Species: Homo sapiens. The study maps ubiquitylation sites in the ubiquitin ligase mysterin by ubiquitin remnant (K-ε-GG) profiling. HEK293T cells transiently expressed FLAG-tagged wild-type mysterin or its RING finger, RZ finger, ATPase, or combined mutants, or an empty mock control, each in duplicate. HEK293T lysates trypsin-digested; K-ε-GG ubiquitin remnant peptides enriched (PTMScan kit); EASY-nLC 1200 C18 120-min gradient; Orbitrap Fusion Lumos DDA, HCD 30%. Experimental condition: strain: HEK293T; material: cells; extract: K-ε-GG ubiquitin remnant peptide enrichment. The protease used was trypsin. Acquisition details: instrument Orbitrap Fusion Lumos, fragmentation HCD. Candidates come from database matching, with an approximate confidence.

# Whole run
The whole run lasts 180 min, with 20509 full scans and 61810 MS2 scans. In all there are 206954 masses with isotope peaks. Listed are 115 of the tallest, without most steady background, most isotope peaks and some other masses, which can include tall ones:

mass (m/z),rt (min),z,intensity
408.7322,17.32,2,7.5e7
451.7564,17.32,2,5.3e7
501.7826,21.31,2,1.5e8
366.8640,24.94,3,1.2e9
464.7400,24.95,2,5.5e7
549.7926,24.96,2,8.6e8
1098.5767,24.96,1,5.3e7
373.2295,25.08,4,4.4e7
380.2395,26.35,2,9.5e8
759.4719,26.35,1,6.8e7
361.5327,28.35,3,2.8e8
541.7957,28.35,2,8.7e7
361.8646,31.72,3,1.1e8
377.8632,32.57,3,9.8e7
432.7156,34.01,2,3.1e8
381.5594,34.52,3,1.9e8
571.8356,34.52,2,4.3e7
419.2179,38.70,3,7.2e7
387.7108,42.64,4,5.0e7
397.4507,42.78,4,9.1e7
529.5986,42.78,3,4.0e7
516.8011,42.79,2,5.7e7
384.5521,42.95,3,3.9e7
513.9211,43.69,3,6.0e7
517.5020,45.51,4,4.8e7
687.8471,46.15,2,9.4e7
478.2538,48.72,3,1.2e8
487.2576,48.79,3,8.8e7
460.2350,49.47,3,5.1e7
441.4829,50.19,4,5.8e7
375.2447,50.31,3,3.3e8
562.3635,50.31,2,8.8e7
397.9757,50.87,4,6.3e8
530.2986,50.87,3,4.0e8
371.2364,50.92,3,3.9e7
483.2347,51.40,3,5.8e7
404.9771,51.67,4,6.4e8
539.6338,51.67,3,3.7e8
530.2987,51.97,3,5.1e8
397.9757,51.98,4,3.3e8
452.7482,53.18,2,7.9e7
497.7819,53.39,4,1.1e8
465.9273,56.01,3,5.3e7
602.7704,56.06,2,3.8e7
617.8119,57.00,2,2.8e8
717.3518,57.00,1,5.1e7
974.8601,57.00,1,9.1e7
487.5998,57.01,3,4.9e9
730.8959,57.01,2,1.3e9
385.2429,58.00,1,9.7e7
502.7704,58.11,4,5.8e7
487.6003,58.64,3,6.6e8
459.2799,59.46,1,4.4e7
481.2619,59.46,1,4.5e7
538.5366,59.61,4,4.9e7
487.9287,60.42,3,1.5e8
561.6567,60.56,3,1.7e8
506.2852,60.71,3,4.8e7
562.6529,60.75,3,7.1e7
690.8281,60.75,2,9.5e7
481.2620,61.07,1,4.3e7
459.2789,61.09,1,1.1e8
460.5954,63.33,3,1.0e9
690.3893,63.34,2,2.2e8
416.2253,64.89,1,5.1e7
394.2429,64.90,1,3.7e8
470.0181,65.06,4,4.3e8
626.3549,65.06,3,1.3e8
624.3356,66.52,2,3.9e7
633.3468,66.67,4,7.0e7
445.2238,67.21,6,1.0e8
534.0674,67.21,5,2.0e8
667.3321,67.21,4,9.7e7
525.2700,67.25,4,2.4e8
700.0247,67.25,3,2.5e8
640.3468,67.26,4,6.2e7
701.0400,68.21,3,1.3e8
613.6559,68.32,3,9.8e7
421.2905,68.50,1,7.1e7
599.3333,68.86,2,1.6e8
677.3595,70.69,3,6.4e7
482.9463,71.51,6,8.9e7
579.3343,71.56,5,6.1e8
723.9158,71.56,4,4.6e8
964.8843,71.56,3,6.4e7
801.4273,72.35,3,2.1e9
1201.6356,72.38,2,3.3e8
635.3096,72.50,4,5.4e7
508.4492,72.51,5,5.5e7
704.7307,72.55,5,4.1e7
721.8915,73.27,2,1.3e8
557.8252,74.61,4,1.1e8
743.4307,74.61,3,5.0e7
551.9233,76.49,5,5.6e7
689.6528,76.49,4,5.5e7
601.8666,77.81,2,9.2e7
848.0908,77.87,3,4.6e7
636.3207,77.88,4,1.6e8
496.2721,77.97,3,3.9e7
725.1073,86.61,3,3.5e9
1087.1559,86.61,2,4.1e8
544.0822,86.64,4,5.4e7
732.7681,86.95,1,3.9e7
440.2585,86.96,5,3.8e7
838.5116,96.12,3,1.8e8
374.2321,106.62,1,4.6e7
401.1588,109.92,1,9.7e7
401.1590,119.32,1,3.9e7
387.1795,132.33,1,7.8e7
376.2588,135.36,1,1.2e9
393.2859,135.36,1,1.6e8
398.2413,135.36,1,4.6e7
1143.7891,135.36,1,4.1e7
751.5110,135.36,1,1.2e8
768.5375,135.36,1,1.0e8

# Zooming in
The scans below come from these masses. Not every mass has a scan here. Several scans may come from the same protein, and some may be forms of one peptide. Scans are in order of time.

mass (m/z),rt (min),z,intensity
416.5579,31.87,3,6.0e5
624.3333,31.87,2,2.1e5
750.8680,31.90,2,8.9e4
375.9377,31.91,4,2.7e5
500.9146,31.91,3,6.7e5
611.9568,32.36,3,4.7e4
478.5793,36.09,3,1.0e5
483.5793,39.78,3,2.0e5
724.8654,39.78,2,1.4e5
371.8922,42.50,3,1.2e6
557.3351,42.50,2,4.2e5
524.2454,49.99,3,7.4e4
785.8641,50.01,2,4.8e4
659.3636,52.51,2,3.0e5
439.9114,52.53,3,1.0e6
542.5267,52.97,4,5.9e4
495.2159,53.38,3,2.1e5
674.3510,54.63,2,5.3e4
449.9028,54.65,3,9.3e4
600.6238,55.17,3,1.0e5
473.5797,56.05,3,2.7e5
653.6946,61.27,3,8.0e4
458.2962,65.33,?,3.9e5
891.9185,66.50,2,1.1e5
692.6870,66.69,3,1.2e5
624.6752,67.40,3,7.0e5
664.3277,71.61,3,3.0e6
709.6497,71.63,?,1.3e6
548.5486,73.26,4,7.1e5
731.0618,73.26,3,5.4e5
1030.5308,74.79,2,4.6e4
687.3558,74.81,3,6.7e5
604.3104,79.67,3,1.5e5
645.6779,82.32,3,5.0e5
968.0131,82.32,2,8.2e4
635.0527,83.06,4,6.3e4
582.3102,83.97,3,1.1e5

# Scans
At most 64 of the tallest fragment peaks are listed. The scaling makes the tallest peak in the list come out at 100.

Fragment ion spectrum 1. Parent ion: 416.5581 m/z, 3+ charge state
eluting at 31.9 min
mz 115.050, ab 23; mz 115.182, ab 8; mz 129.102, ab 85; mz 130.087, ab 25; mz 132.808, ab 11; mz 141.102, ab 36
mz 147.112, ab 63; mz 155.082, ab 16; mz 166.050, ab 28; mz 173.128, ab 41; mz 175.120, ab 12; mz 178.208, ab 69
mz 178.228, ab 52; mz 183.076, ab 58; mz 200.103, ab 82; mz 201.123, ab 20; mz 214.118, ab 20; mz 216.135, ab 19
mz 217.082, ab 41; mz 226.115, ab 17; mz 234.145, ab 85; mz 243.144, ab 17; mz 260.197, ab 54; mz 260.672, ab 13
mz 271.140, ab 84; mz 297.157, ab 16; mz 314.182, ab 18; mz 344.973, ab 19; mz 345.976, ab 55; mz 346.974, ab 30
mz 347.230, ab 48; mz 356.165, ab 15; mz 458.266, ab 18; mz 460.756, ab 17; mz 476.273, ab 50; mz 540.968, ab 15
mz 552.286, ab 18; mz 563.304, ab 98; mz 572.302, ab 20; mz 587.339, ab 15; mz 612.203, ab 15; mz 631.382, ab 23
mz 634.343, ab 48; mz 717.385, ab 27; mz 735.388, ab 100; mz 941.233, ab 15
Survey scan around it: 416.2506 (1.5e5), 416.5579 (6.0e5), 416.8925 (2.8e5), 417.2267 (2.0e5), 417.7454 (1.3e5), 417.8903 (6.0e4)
Peak identities: 735.388 (y7); 563.304 (y5); 234.145 (y2); 129.102 (y1-H2O); 271.140 (b3); 200.103 (b2); 147.112 (y1); 183.076 (b2-NH3); 476.273 (y4); 634.343 (y6); 347.230 (y3); 217.082 (internal SE); 173.128 (internal LS-CO); 717.385 (y7-H2O); 130.087 (y1-NH3); 201.123 (internal LS); 216.135 (y2-H2O); 458.266 (y4-H2O); 314.182 (internal AK(gg)); 243.144 (a3)
Assignment: AQAK(gg)TASELSK, almost certain

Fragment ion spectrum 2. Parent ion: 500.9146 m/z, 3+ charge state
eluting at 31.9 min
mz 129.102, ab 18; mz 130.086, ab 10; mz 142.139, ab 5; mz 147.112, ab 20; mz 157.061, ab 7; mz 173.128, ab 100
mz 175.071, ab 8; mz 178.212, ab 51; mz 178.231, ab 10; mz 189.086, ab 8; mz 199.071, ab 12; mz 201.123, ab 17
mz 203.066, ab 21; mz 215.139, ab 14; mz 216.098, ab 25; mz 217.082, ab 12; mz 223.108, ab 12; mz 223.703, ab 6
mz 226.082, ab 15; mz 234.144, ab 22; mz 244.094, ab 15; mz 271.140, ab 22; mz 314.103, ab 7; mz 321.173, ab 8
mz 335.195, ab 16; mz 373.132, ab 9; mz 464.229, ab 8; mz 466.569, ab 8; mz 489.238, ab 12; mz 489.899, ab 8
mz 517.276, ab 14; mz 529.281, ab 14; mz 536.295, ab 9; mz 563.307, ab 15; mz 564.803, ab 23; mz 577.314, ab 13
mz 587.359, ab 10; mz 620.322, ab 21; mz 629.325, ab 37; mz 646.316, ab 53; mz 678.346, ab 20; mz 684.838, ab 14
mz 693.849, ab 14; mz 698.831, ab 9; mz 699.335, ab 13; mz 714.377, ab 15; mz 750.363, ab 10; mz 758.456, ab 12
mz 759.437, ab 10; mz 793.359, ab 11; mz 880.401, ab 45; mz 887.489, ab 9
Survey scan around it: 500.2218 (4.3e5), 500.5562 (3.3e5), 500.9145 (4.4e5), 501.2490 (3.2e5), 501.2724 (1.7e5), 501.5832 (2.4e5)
Peak identities: 629.325 (y10++); 216.098 (a2); 564.803 (y9++); 234.144 (y2); 620.322 (y10-H2O++); 147.112 (y1); 129.102 (y1-H2O); 335.195 (y3); 226.082 (b2-H2O); 244.094 (b2); 714.377 (y6); 684.838 (y11-H2O++); 529.281 (y8++); 693.849 (y11++); 577.314 (y5); 130.086 (y1-NH3); 373.132 (b3); 464.229 (y4)
Assignment: NEEATK(gg)HLETSK, almost certain

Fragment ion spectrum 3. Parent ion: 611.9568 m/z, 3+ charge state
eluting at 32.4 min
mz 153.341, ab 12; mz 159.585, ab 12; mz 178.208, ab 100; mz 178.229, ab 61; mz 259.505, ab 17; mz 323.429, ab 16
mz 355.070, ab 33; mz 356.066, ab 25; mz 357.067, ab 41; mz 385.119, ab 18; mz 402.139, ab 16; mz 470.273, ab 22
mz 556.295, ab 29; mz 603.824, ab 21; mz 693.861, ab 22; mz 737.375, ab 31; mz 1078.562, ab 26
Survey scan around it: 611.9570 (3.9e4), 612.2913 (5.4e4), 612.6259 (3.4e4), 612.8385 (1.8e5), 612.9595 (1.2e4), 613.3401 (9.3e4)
Peak identities: 737.375 (y11++); 693.861 (y10++)
Assignment: EAC(cam)SNENVHKEFK(gg)K, less likely or EAC(cam)SNENVHKEFKK(gg), less likely or EAC(cam)SNENVHK(gg)EFKK, less likely

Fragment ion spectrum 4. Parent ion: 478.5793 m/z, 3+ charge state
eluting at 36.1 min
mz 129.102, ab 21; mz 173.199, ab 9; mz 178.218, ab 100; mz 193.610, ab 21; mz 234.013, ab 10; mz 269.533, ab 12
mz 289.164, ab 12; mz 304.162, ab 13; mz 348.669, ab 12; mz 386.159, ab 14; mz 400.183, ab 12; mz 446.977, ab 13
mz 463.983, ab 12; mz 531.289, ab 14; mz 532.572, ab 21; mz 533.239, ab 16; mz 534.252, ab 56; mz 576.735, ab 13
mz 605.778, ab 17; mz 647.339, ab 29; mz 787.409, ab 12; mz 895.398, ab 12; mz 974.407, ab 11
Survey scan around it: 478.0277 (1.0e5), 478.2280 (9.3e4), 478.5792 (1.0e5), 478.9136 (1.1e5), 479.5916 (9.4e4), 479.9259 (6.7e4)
Peak identities: 534.252 (y4); 647.339 (y5); 531.289 (y8++); 304.162 (y2); 787.409 (b6)
Assignment: DKEATK(gg)LTEER, more likely than not or DK(gg)EATKLTEER, less likely

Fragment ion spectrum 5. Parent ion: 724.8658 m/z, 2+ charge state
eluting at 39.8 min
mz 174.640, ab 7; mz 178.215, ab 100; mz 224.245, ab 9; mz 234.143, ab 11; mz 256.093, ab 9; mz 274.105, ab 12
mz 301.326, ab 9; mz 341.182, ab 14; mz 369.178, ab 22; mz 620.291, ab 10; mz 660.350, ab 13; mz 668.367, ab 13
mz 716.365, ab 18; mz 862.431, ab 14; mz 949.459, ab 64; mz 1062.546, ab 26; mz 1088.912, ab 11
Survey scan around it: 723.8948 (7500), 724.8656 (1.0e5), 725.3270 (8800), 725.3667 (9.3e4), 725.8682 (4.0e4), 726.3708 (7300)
Peak identities: 949.459 (y7); 1062.546 (y8); 369.178 (b4-H2O); 716.365 (precursor-NH3++); 862.431 (y6); 660.350 (y11++); 274.105 (b3); 234.143 (y2); 620.291 (y5); 256.093 (b3-H2O)
Assignment: EGSLLSK(gg)QEESK, almost certain

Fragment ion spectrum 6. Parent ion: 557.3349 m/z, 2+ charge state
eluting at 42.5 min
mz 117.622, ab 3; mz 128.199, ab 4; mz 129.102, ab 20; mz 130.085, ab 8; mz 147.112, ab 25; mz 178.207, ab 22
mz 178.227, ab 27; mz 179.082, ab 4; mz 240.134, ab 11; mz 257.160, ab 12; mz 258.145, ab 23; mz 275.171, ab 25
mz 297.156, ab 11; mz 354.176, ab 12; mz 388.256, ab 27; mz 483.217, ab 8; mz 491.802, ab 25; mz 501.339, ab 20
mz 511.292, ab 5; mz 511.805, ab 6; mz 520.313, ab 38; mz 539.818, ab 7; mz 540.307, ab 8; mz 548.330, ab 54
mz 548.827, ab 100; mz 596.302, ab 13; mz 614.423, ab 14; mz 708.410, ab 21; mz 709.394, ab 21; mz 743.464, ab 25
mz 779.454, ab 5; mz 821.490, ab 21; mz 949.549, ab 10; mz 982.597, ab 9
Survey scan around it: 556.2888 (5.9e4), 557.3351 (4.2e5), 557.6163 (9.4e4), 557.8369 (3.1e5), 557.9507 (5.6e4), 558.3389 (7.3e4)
Peak identities: 548.827 (precursor-NH3++); 548.330 (precursor-H2O++); 388.256 (y3); 147.112 (y1); 743.464 (y6); 275.171 (y2); 258.145 (y2-NH3); 708.410 (b5-H2O); 821.490 (b6-H2O); 709.394 (b5-NH3); 501.339 (y4); 129.102 (y1-H2O); 614.423 (y5); 596.302 (b4-NH3); 354.176 (b2-NH3); 257.160 (y2-H2O); 949.549 (b7-H2O); 130.085 (y1-NH3); 483.217 (b3-NH3)
Assignment: QK(gg)ELLLQK, almost certain

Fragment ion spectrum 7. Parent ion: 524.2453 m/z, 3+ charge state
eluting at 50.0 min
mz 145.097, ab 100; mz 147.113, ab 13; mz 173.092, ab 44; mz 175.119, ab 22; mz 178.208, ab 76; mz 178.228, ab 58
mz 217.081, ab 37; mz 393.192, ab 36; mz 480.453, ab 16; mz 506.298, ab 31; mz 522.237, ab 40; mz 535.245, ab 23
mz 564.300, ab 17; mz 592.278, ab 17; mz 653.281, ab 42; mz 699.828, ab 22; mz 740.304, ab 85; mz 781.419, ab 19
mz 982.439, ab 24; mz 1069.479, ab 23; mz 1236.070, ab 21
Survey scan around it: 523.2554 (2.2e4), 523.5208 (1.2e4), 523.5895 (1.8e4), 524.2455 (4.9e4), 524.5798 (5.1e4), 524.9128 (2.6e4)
Peak identities: 145.097 (a2); 740.304 (y6); 173.092 (b2); 653.281 (y5); 522.237 (y4); 217.081 (internal SE); 393.192 (y3); 982.439 (y7); 535.245 (y8++); 1069.479 (y8); 175.119 (y1); 699.828 (y11++)
Assignment: TASELSK(gg)SMESMR, almost certain

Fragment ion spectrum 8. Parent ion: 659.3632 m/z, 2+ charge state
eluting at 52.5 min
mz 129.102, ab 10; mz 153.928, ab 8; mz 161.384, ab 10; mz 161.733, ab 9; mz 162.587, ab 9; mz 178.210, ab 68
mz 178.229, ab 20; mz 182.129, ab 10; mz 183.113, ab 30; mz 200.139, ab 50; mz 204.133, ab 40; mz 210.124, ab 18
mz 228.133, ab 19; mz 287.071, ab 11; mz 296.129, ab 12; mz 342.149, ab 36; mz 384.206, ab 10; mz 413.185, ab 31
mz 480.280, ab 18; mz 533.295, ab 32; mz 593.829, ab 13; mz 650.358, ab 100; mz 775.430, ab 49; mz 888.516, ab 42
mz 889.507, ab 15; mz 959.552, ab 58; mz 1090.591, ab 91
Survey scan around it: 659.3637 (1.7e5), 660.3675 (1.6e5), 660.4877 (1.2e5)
Peak identities: 650.358 (precursor-H2O++); 1090.591 (y9); 959.552 (y8); 200.139 (a2); 775.430 (y6); 888.516 (y7); 204.133 (y2); 342.149 (b3-NH3); 533.295 (y5); 413.185 (b4-NH3); 228.133 (b2); 210.124 (b2-H2O); 480.280 (y8++); 129.102 (y1-H2O)
Assignment: QVMALK(gg)DTIGK, almost certain

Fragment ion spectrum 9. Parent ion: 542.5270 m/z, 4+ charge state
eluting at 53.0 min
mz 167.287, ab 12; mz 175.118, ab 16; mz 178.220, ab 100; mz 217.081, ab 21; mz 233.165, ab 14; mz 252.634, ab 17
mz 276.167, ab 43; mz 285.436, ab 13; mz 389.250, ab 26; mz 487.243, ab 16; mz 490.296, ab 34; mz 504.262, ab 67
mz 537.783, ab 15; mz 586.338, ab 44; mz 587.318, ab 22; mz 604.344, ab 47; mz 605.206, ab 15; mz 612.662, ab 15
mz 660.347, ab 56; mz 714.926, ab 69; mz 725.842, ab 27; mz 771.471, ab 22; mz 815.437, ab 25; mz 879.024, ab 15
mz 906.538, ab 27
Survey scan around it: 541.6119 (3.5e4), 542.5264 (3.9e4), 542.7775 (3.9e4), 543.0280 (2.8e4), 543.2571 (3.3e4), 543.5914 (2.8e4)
Peak identities: 604.344 (y5); 586.338 (y5-H2O); 276.167 (y2); 490.296 (y4); 725.842 (b11++); 389.250 (y3); 815.437 (y7-NH3); 587.318 (y5-NH3); 175.118 (y1); 537.783 (b8++)
Assignment: LKTEK(gg)QMTC(cam)TDINTLTR, about even or LK(gg)TEKQMTC(cam)TDINTLTR, about even

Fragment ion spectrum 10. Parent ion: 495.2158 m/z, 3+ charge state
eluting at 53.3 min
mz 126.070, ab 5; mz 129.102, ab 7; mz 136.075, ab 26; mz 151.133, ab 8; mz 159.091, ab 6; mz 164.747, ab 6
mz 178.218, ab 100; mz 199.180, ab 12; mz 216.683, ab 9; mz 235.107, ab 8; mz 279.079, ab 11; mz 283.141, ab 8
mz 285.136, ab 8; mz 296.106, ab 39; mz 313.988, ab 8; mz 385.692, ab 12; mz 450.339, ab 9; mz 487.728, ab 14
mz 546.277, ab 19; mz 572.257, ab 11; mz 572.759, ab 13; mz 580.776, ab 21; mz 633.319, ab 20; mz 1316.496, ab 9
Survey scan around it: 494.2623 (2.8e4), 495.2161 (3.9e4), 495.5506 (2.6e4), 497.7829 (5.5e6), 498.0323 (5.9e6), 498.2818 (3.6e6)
Peak identities: 296.106 (a2); 136.075 (immonium Y); 580.776 (y9++); 633.319 (y5); 546.277 (y4); 487.728 (y8++); 572.759 (y9-NH3++ 13C); 385.692 (y6++); 572.257 (y9-NH3++); 235.107 (internal FS); 285.136 (internal FH); 159.091 (immonium W)
Assignment: C(cam)YWGFHSHFSR, almost certain

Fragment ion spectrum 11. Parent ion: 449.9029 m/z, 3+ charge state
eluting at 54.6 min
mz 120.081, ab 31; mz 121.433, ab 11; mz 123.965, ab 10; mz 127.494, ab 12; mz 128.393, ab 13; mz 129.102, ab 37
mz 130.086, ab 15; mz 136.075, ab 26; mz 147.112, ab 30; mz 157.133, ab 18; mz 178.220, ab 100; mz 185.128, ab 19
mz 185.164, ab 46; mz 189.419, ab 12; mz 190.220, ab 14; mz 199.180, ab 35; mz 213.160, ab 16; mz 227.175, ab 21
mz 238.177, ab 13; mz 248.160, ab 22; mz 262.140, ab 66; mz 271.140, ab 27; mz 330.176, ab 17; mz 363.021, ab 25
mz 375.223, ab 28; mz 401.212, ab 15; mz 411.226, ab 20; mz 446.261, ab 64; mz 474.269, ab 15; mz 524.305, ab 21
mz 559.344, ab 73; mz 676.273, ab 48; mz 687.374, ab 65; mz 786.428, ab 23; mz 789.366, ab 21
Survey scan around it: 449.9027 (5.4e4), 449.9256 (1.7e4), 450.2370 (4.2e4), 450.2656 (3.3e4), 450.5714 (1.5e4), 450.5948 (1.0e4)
Peak identities: 559.344 (y5); 262.140 (y2); 446.261 (y4); 676.273 (b5); 129.102 (y1-H2O); 147.112 (y1); 375.223 (y3); 330.176 (b2); 401.212 (b3); 130.086 (y1-NH3)
Assignment: SK(gg)AC(cam)DILAIDK, almost certain

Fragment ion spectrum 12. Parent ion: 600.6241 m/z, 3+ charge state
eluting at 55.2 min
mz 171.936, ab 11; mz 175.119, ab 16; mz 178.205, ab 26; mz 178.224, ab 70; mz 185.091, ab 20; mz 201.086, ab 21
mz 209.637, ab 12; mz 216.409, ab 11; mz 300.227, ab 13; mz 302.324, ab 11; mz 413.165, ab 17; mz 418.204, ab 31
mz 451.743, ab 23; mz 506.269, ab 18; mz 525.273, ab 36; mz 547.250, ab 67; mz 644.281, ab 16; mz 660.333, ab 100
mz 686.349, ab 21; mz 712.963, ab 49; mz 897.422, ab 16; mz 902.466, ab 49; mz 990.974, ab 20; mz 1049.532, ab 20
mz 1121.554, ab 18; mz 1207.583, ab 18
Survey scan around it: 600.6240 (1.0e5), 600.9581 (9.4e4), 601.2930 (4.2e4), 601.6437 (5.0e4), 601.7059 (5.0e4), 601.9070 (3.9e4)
Peak identities: 660.333 (y5); 547.250 (y4); 902.466 (y6); 525.273 (y7++); 418.204 (y3); 451.743 (y6++); 201.086 (internal AE); 1049.532 (y7); 1207.583 (y9); 413.165 (b4-NH3); 175.119 (y1)
Assignment: QTAEYSAFK(gg)LENER, almost certain

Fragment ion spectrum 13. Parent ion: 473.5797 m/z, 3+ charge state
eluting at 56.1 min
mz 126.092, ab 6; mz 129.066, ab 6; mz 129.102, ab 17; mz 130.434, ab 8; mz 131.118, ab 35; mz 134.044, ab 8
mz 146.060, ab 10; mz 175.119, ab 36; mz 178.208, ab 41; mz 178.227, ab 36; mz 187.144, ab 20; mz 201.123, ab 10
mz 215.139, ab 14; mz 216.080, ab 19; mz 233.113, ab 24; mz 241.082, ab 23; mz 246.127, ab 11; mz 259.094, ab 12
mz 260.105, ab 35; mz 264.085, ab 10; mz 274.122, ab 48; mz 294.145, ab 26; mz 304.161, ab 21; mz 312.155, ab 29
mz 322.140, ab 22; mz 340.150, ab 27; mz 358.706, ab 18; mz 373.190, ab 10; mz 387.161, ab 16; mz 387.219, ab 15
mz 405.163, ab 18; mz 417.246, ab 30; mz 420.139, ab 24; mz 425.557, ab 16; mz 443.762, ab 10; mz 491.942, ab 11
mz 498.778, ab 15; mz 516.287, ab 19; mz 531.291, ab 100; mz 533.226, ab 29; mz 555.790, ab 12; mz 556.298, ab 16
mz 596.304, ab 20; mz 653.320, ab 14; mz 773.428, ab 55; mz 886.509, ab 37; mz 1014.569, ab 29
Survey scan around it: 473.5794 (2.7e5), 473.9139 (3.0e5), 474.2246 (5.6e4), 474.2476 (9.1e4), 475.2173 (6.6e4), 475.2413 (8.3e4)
Peak identities: 531.291 (y4); 773.428 (y5); 274.122 (b2); 886.509 (y6); 175.119 (y1); 260.105 (internal MQ); 417.246 (y3); 533.226 (b4); 1014.569 (y7); 420.139 (internal C(cam)MQ); 304.161 (y2); 405.163 (b3); 387.219 (y5++); 498.778 (y7-H2O++); 653.320 (y9++); 246.127 (a2); 443.762 (y6++); 373.190 (internal MQI)
Assignment: LC(cam)MQIK(gg)NLER, almost certain

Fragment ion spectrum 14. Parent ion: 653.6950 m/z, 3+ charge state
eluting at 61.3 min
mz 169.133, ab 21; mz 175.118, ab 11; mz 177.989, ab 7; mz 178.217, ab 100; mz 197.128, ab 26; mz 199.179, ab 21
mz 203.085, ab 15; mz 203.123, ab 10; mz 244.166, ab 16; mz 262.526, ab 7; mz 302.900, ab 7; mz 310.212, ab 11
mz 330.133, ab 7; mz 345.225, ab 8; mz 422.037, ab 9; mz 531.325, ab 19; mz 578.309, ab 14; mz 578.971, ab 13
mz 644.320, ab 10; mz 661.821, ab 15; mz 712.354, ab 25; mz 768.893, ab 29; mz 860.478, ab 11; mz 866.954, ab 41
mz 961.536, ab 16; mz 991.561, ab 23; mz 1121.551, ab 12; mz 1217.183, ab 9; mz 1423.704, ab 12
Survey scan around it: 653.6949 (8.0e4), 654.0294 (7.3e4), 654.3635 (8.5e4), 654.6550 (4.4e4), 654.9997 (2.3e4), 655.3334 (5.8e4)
Peak identities: 866.954 (y15++); 768.893 (y13++); 197.128 (internal PV); 712.354 (y12++); 169.133 (internal PV-CO); 199.179 (a2); 531.325 (y5); 961.536 (y8); 661.821 (y11++); 578.309 (y15+++); 1121.551 (y9); 1423.704 (y12); 175.118 (y1); 310.212 (internal IPV); 860.478 (y7); 345.225 (y3)
Assignment: LIPVITSNC(cam)TSK(gg)SVAVR, almost certain

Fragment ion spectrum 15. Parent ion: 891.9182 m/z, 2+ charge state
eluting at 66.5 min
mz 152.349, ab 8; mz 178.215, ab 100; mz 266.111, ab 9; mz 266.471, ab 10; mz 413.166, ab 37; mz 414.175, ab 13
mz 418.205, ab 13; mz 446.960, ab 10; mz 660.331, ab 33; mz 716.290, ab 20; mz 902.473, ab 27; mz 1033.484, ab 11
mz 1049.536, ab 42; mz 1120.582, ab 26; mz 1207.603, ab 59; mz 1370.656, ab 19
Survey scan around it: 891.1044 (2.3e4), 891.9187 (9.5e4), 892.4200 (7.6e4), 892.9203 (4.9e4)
Against scan 12, the neutral mass is about 17.03 Da lighter. The peaks in common include scan 12's y3, y5, y6, y7 and y9.
Peak identities: 1207.603 (y9); 1049.536 (y7); 413.166 (b4); 660.331 (y5); 902.473 (y6); 1120.582 (y8); 716.290 (b7-H2O); 1370.656 (y10); 418.205 (y3); 266.111 (b3-H2O)
Assignment: (pyro)-QTAEYSAFK(gg)LENER, almost certain

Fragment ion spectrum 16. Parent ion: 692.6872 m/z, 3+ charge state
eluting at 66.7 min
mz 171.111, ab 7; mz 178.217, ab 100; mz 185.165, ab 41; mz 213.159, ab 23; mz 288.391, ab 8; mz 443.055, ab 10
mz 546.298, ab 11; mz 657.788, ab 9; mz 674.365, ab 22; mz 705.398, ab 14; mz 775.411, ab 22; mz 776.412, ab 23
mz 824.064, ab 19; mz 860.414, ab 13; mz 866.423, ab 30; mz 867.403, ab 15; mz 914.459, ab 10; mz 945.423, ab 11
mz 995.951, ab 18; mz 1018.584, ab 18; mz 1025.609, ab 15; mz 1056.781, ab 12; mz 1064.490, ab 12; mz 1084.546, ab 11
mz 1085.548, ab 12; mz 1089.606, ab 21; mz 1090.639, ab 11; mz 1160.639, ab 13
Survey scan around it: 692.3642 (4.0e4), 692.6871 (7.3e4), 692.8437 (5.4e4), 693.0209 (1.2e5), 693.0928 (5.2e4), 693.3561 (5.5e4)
Peak identities: 185.165 (a2); 213.159 (b2); 1089.606 (y9); 1018.584 (y8); 1025.609 (y9-CH4SO); 705.398 (y6); 1160.639 (y10)
Assignment: LVEAEMDGAAAAK(gg)QVM(ox)ALK, highly likely

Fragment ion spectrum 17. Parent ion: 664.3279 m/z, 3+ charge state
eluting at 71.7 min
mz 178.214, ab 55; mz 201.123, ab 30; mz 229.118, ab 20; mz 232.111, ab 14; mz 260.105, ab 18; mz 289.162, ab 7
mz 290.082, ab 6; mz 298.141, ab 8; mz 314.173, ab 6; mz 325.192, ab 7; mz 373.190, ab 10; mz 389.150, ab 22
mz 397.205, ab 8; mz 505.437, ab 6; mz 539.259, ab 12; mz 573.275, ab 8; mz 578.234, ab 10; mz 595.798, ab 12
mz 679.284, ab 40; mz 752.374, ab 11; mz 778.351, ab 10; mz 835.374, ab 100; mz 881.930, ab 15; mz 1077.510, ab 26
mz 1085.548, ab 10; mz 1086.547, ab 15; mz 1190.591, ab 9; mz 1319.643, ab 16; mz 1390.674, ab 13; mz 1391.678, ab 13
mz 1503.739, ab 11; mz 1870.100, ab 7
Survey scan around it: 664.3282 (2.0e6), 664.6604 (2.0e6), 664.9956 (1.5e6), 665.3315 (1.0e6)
Peak identities: 835.374 (y7); 679.284 (y5); 201.123 (a2); 1077.510 (y8); 389.150 (b3); 229.118 (b2); 260.105 (internal C(cam)V); 1319.643 (y10); 881.930 (y14++); 232.111 (internal C(cam)V-CO); 1391.678 (y11 13C); 1390.674 (y11); 595.798 (y9++); 539.259 (y8++); 1503.739 (y12); 752.374 (y12++); 778.351 (y6); 578.234 (y4); 373.190 (internal C(cam)VL); 1190.591 (y9); 289.162 (y2); 290.082 (internal EC(cam)); 314.173 (internal LAE)
Assignment: VEC(cam)VLAELK(gg)GVTC(cam)ENR, almost certain

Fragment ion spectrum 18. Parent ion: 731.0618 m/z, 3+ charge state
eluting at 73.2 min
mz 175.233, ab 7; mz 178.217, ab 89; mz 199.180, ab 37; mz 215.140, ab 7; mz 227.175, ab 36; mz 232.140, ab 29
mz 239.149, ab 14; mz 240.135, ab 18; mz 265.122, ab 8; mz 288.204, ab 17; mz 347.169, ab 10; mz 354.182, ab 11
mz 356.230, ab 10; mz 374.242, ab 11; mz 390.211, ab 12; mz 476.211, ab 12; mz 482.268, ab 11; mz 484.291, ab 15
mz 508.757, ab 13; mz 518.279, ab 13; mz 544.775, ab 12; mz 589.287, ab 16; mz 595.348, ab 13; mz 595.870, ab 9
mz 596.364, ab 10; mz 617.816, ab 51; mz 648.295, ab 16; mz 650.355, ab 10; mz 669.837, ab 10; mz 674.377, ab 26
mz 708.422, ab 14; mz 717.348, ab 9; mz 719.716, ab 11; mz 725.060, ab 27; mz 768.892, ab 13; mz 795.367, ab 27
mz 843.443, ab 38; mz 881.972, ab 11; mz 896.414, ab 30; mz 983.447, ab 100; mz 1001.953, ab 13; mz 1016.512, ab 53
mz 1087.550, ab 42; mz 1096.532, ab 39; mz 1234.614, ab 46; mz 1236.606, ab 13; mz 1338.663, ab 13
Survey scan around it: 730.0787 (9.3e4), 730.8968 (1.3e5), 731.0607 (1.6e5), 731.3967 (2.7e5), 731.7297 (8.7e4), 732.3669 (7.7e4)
Peak identities: 983.447 (y8); 1096.532 (y9); 896.414 (y7); 795.367 (y6); 725.060 (precursor-H2O+++); 240.135 (b2-NH3); 648.295 (y5); 484.291 (internal LQK(gg)); 239.149 (b2-H2O); 1338.663 (y10); 595.348 (b5-NH3); 390.211 (y3); 482.268 (b4-NH3); 669.837 (y10++); 596.364 (b9-NH3++); 595.870 (b9-H2O++)
Assignment: QKELLLQK(gg)LSTFEETNR, highly likely

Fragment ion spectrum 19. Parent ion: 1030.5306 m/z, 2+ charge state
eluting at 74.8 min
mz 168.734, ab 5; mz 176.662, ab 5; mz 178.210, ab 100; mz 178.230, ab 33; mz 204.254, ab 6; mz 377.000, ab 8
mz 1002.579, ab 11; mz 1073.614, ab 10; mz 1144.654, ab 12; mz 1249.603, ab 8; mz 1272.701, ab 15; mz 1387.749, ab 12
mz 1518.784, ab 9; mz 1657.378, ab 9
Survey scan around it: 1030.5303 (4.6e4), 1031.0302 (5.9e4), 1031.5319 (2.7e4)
Relative to scan 16, the neutral mass is about 15.99 Da lighter. Moved by the same mass: scan 16's y8 to 1002.579, y9 to 1073.614, y10 to 1144.654.
Peak identities: 1272.701 (y12); 1387.749 (y13); 1144.654 (y10); 1002.579 (y8); 1073.614 (y9); 1518.784 (y14)
Assignment: LVEAEMDGAAAAK(gg)QVMALK, highly likely

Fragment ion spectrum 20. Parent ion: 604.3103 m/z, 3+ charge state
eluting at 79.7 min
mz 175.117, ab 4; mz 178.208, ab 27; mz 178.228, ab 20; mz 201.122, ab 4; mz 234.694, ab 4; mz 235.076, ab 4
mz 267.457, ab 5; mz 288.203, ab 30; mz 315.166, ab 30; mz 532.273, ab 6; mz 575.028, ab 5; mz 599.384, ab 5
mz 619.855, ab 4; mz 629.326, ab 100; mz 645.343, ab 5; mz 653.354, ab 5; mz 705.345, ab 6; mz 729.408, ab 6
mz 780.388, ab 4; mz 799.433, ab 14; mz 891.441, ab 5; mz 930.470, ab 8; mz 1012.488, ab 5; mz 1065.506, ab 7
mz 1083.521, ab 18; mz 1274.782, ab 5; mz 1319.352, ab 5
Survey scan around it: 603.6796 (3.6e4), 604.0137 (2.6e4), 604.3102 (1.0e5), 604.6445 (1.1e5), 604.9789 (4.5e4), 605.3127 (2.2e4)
Peak identities: 629.326 (y5); 288.203 (y2); 315.166 (y5++); 1083.521 (b9); 799.433 (y7); 930.470 (y8); 1065.506 (b9-H2O); 532.273 (y4); 1012.488 (b8); 175.117 (y1); 201.122 (internal VT)
Assignment: GSFFK(gg)VTMAVPEDLR, almost certain

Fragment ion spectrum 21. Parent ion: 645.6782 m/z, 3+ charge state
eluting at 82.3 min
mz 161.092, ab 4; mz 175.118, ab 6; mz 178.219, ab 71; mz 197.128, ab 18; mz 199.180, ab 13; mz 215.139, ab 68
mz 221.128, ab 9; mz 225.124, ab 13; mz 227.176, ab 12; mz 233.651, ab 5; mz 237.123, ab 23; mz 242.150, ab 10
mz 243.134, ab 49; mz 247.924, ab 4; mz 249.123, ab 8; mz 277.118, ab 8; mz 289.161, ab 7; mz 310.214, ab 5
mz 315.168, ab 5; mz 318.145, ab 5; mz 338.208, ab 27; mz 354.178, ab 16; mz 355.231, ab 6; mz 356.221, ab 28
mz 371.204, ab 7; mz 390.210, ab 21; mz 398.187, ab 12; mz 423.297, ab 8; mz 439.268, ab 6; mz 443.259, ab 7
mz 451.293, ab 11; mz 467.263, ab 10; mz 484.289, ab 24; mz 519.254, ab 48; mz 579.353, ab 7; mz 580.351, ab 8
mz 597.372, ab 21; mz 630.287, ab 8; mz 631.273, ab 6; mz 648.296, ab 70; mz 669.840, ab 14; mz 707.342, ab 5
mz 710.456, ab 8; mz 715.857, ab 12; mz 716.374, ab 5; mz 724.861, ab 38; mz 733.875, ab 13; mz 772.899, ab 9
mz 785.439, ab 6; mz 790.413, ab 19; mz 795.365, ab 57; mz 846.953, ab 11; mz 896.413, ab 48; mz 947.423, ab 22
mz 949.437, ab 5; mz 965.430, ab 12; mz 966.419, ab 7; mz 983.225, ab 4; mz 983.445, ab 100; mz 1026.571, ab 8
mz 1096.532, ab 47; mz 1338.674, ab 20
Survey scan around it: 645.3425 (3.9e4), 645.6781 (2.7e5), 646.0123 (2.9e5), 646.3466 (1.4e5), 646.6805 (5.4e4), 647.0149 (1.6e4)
Compared with scan 18, this peptide measures about 256.15 Da lighter. Recurring here: scan 18's y3, y5, y6, y7, y8, y9, y10 and y10++.
Peak identities: 983.445 (y8); 648.296 (y5); 215.139 (a2); 795.365 (y6); 243.134 (b2); 519.254 (y4); 896.413 (y7); 1096.532 (y9); 724.861 (y11-H2O++); 356.221 (b3); 338.208 (b3-H2O); 484.289 (internal LQK(gg)); 597.372 (internal LLQK(gg)); 390.210 (y3); 1338.674 (y10); 790.413 (y12++); 669.840 (y10++); 199.180 (internal LL-CO); 733.875 (y11++); 225.124 (b2-H2O); 398.187 (y6++); 227.176 (internal LL); 965.430 (y8-H2O); 846.953 (y13++); 451.293 (b4-H2O); 242.150 (internal LQ); 221.128 (internal TF-CO); 277.118 (internal FE); 249.123 (internal TF); 630.287 (y5-H2O); 371.204 (internal QK(gg)); 966.419 (y8-NH3); 579.353 (b5-H2O); 289.161 (y2); 175.118 (y1); 631.273 (y5-NH3)
Assignment: ELLLQK(gg)LSTFEETNR, almost certain

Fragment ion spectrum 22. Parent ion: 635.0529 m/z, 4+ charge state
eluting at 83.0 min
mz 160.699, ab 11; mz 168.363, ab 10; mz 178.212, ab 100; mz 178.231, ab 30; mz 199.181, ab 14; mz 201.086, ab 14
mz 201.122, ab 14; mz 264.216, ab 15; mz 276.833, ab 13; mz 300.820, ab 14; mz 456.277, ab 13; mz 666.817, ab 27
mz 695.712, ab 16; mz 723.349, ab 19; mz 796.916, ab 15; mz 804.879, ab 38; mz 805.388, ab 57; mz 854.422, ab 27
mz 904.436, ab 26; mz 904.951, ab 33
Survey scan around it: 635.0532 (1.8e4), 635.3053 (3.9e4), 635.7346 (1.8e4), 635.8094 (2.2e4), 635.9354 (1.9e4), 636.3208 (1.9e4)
Peak identities: 805.388 (y11++ 13C); 804.879 (y11++); 904.951 (y13++); 666.817 (y9++); 854.422 (y12++); 723.349 (y10++); 201.086 (b2)
Assignment: AEWDQVTVYLFC(cam)DDHK(gg)LQR, highly likely

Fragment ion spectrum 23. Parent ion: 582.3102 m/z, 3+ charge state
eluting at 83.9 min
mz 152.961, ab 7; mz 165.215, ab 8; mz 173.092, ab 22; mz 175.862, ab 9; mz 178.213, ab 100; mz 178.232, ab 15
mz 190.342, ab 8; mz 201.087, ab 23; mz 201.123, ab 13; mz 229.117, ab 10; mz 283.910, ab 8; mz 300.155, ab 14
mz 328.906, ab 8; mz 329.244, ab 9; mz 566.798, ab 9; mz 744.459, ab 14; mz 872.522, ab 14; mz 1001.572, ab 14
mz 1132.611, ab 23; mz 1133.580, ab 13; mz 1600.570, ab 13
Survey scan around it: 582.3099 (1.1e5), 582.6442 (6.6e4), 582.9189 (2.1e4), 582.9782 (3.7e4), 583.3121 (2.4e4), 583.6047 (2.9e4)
Peak identities: 1132.611 (y8); 201.087 (b2); 173.092 (a2); 1001.572 (y7); 744.459 (y5); 872.522 (y6); 300.155 (b3); 566.798 (y8++)
Assignment: AEVEAIMEQLK(gg)ELK, more likely than not or AEVEAIMEQLKELK(gg), less likely

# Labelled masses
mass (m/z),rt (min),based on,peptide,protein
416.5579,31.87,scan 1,AQAK(gg)TASELSK,ODF2
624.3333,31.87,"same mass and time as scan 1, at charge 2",AQAK(gg)TASELSK,ODF2
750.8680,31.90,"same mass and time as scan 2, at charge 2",NEEATK(gg)HLETSK,FXR2
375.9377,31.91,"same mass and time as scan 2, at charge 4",NEEATK(gg)HLETSK,FXR2
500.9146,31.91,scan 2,NEEATK(gg)HLETSK,FXR2
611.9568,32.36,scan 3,EAC(cam)SNENVHKEFK(gg)K (only a guess),"FXR2, if the peptide is right"
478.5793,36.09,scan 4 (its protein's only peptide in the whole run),DKEATK(gg)LTEER (site uncertain),FYN (rests on one peptide)
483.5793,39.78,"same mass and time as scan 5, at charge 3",EGSLLSK(gg)QEESK,DFFA
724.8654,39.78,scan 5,EGSLLSK(gg)QEESK,DFFA
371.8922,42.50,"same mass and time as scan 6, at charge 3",QK(gg)ELLLQK,ODF2
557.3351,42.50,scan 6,QK(gg)ELLLQK,ODF2
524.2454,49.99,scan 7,TASELSK(gg)SMESMR,ODF2
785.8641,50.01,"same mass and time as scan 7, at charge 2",TASELSK(gg)SMESMR,ODF2
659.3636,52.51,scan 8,QVMALK(gg)DTIGK,ODF2
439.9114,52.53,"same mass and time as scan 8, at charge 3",QVMALK(gg)DTIGK,ODF2
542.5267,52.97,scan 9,LKTEK(gg)QMTC(cam)TDINTLTR (site uncertain),ODF2
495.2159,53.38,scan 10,C(cam)YWGFHSHFSR,CLASP1
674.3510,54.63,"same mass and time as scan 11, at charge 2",SK(gg)AC(cam)DILAIDK,DFFA
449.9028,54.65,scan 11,SK(gg)AC(cam)DILAIDK,DFFA
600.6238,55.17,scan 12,QTAEYSAFK(gg)LENER,ODF2
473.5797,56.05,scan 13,LC(cam)MQIK(gg)NLER,ODF2
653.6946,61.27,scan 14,LIPVITSNC(cam)TSK(gg)SVAVR,CLASP1
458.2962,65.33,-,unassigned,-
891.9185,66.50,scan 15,(pyro)-QTAEYSAFK(gg)LENER,ODF2
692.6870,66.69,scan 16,LVEAEMDGAAAAK(gg)QVM(ox)ALK,ODF2
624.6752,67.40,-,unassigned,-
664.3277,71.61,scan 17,VEC(cam)VLAELK(gg)GVTC(cam)ENR,LAS1L
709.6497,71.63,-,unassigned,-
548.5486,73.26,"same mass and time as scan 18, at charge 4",QKELLLQK(gg)LSTFEETNR,ODF2
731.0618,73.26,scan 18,QKELLLQK(gg)LSTFEETNR,ODF2
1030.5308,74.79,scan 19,LVEAEMDGAAAAK(gg)QVMALK,ODF2
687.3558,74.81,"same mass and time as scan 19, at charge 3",LVEAEMDGAAAAK(gg)QVMALK,ODF2
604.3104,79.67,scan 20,GSFFK(gg)VTMAVPEDLR,FXR2
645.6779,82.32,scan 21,ELLLQK(gg)LSTFEETNR,ODF2
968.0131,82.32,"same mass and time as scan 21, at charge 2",ELLLQK(gg)LSTFEETNR,ODF2
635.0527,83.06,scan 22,AEWDQVTVYLFC(cam)DDHK(gg)LQR,LAS1L
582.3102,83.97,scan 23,AEVEAIMEQLK(gg)ELK (site uncertain),ODF2

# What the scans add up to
- Scans 1, 6, 7, 8, 9, 12, 13, 15, 16, 18, 19, 21 and 23: 11 peptides of Outer dense fiber protein 2 (ODF2, Q5BJF6). These scans cover residues 211-268, 330-346, 363-372, 379-392 and 497-510 of its 829 residues.
- Scans 2 and 20: 2 peptides of RNA-binding protein FXR2 (FXR2, P51116). These scans cover residues 134-148 and 212-223 of its 673 residues. Scan 3 may belong here too.
- Scans 5 and 11: 2 peptides of DNA fragmentation factor subunit alpha (DFFA, O00273). These scans cover residues 44-54 and 202-213 of its 331 residues.
- Scans 10 and 14: 2 peptides of CLIP-associating protein 1 (CLASP1, Q7Z460). These scans cover residues 445-461 and 509-519 of its 1538 residues.
- Scans 17 and 22: 2 peptides of Ribosomal biogenesis protein LAS1L (LAS1L, Q9Y4W2). These scans cover residues 49-67 and 304-319 of its 734 residues.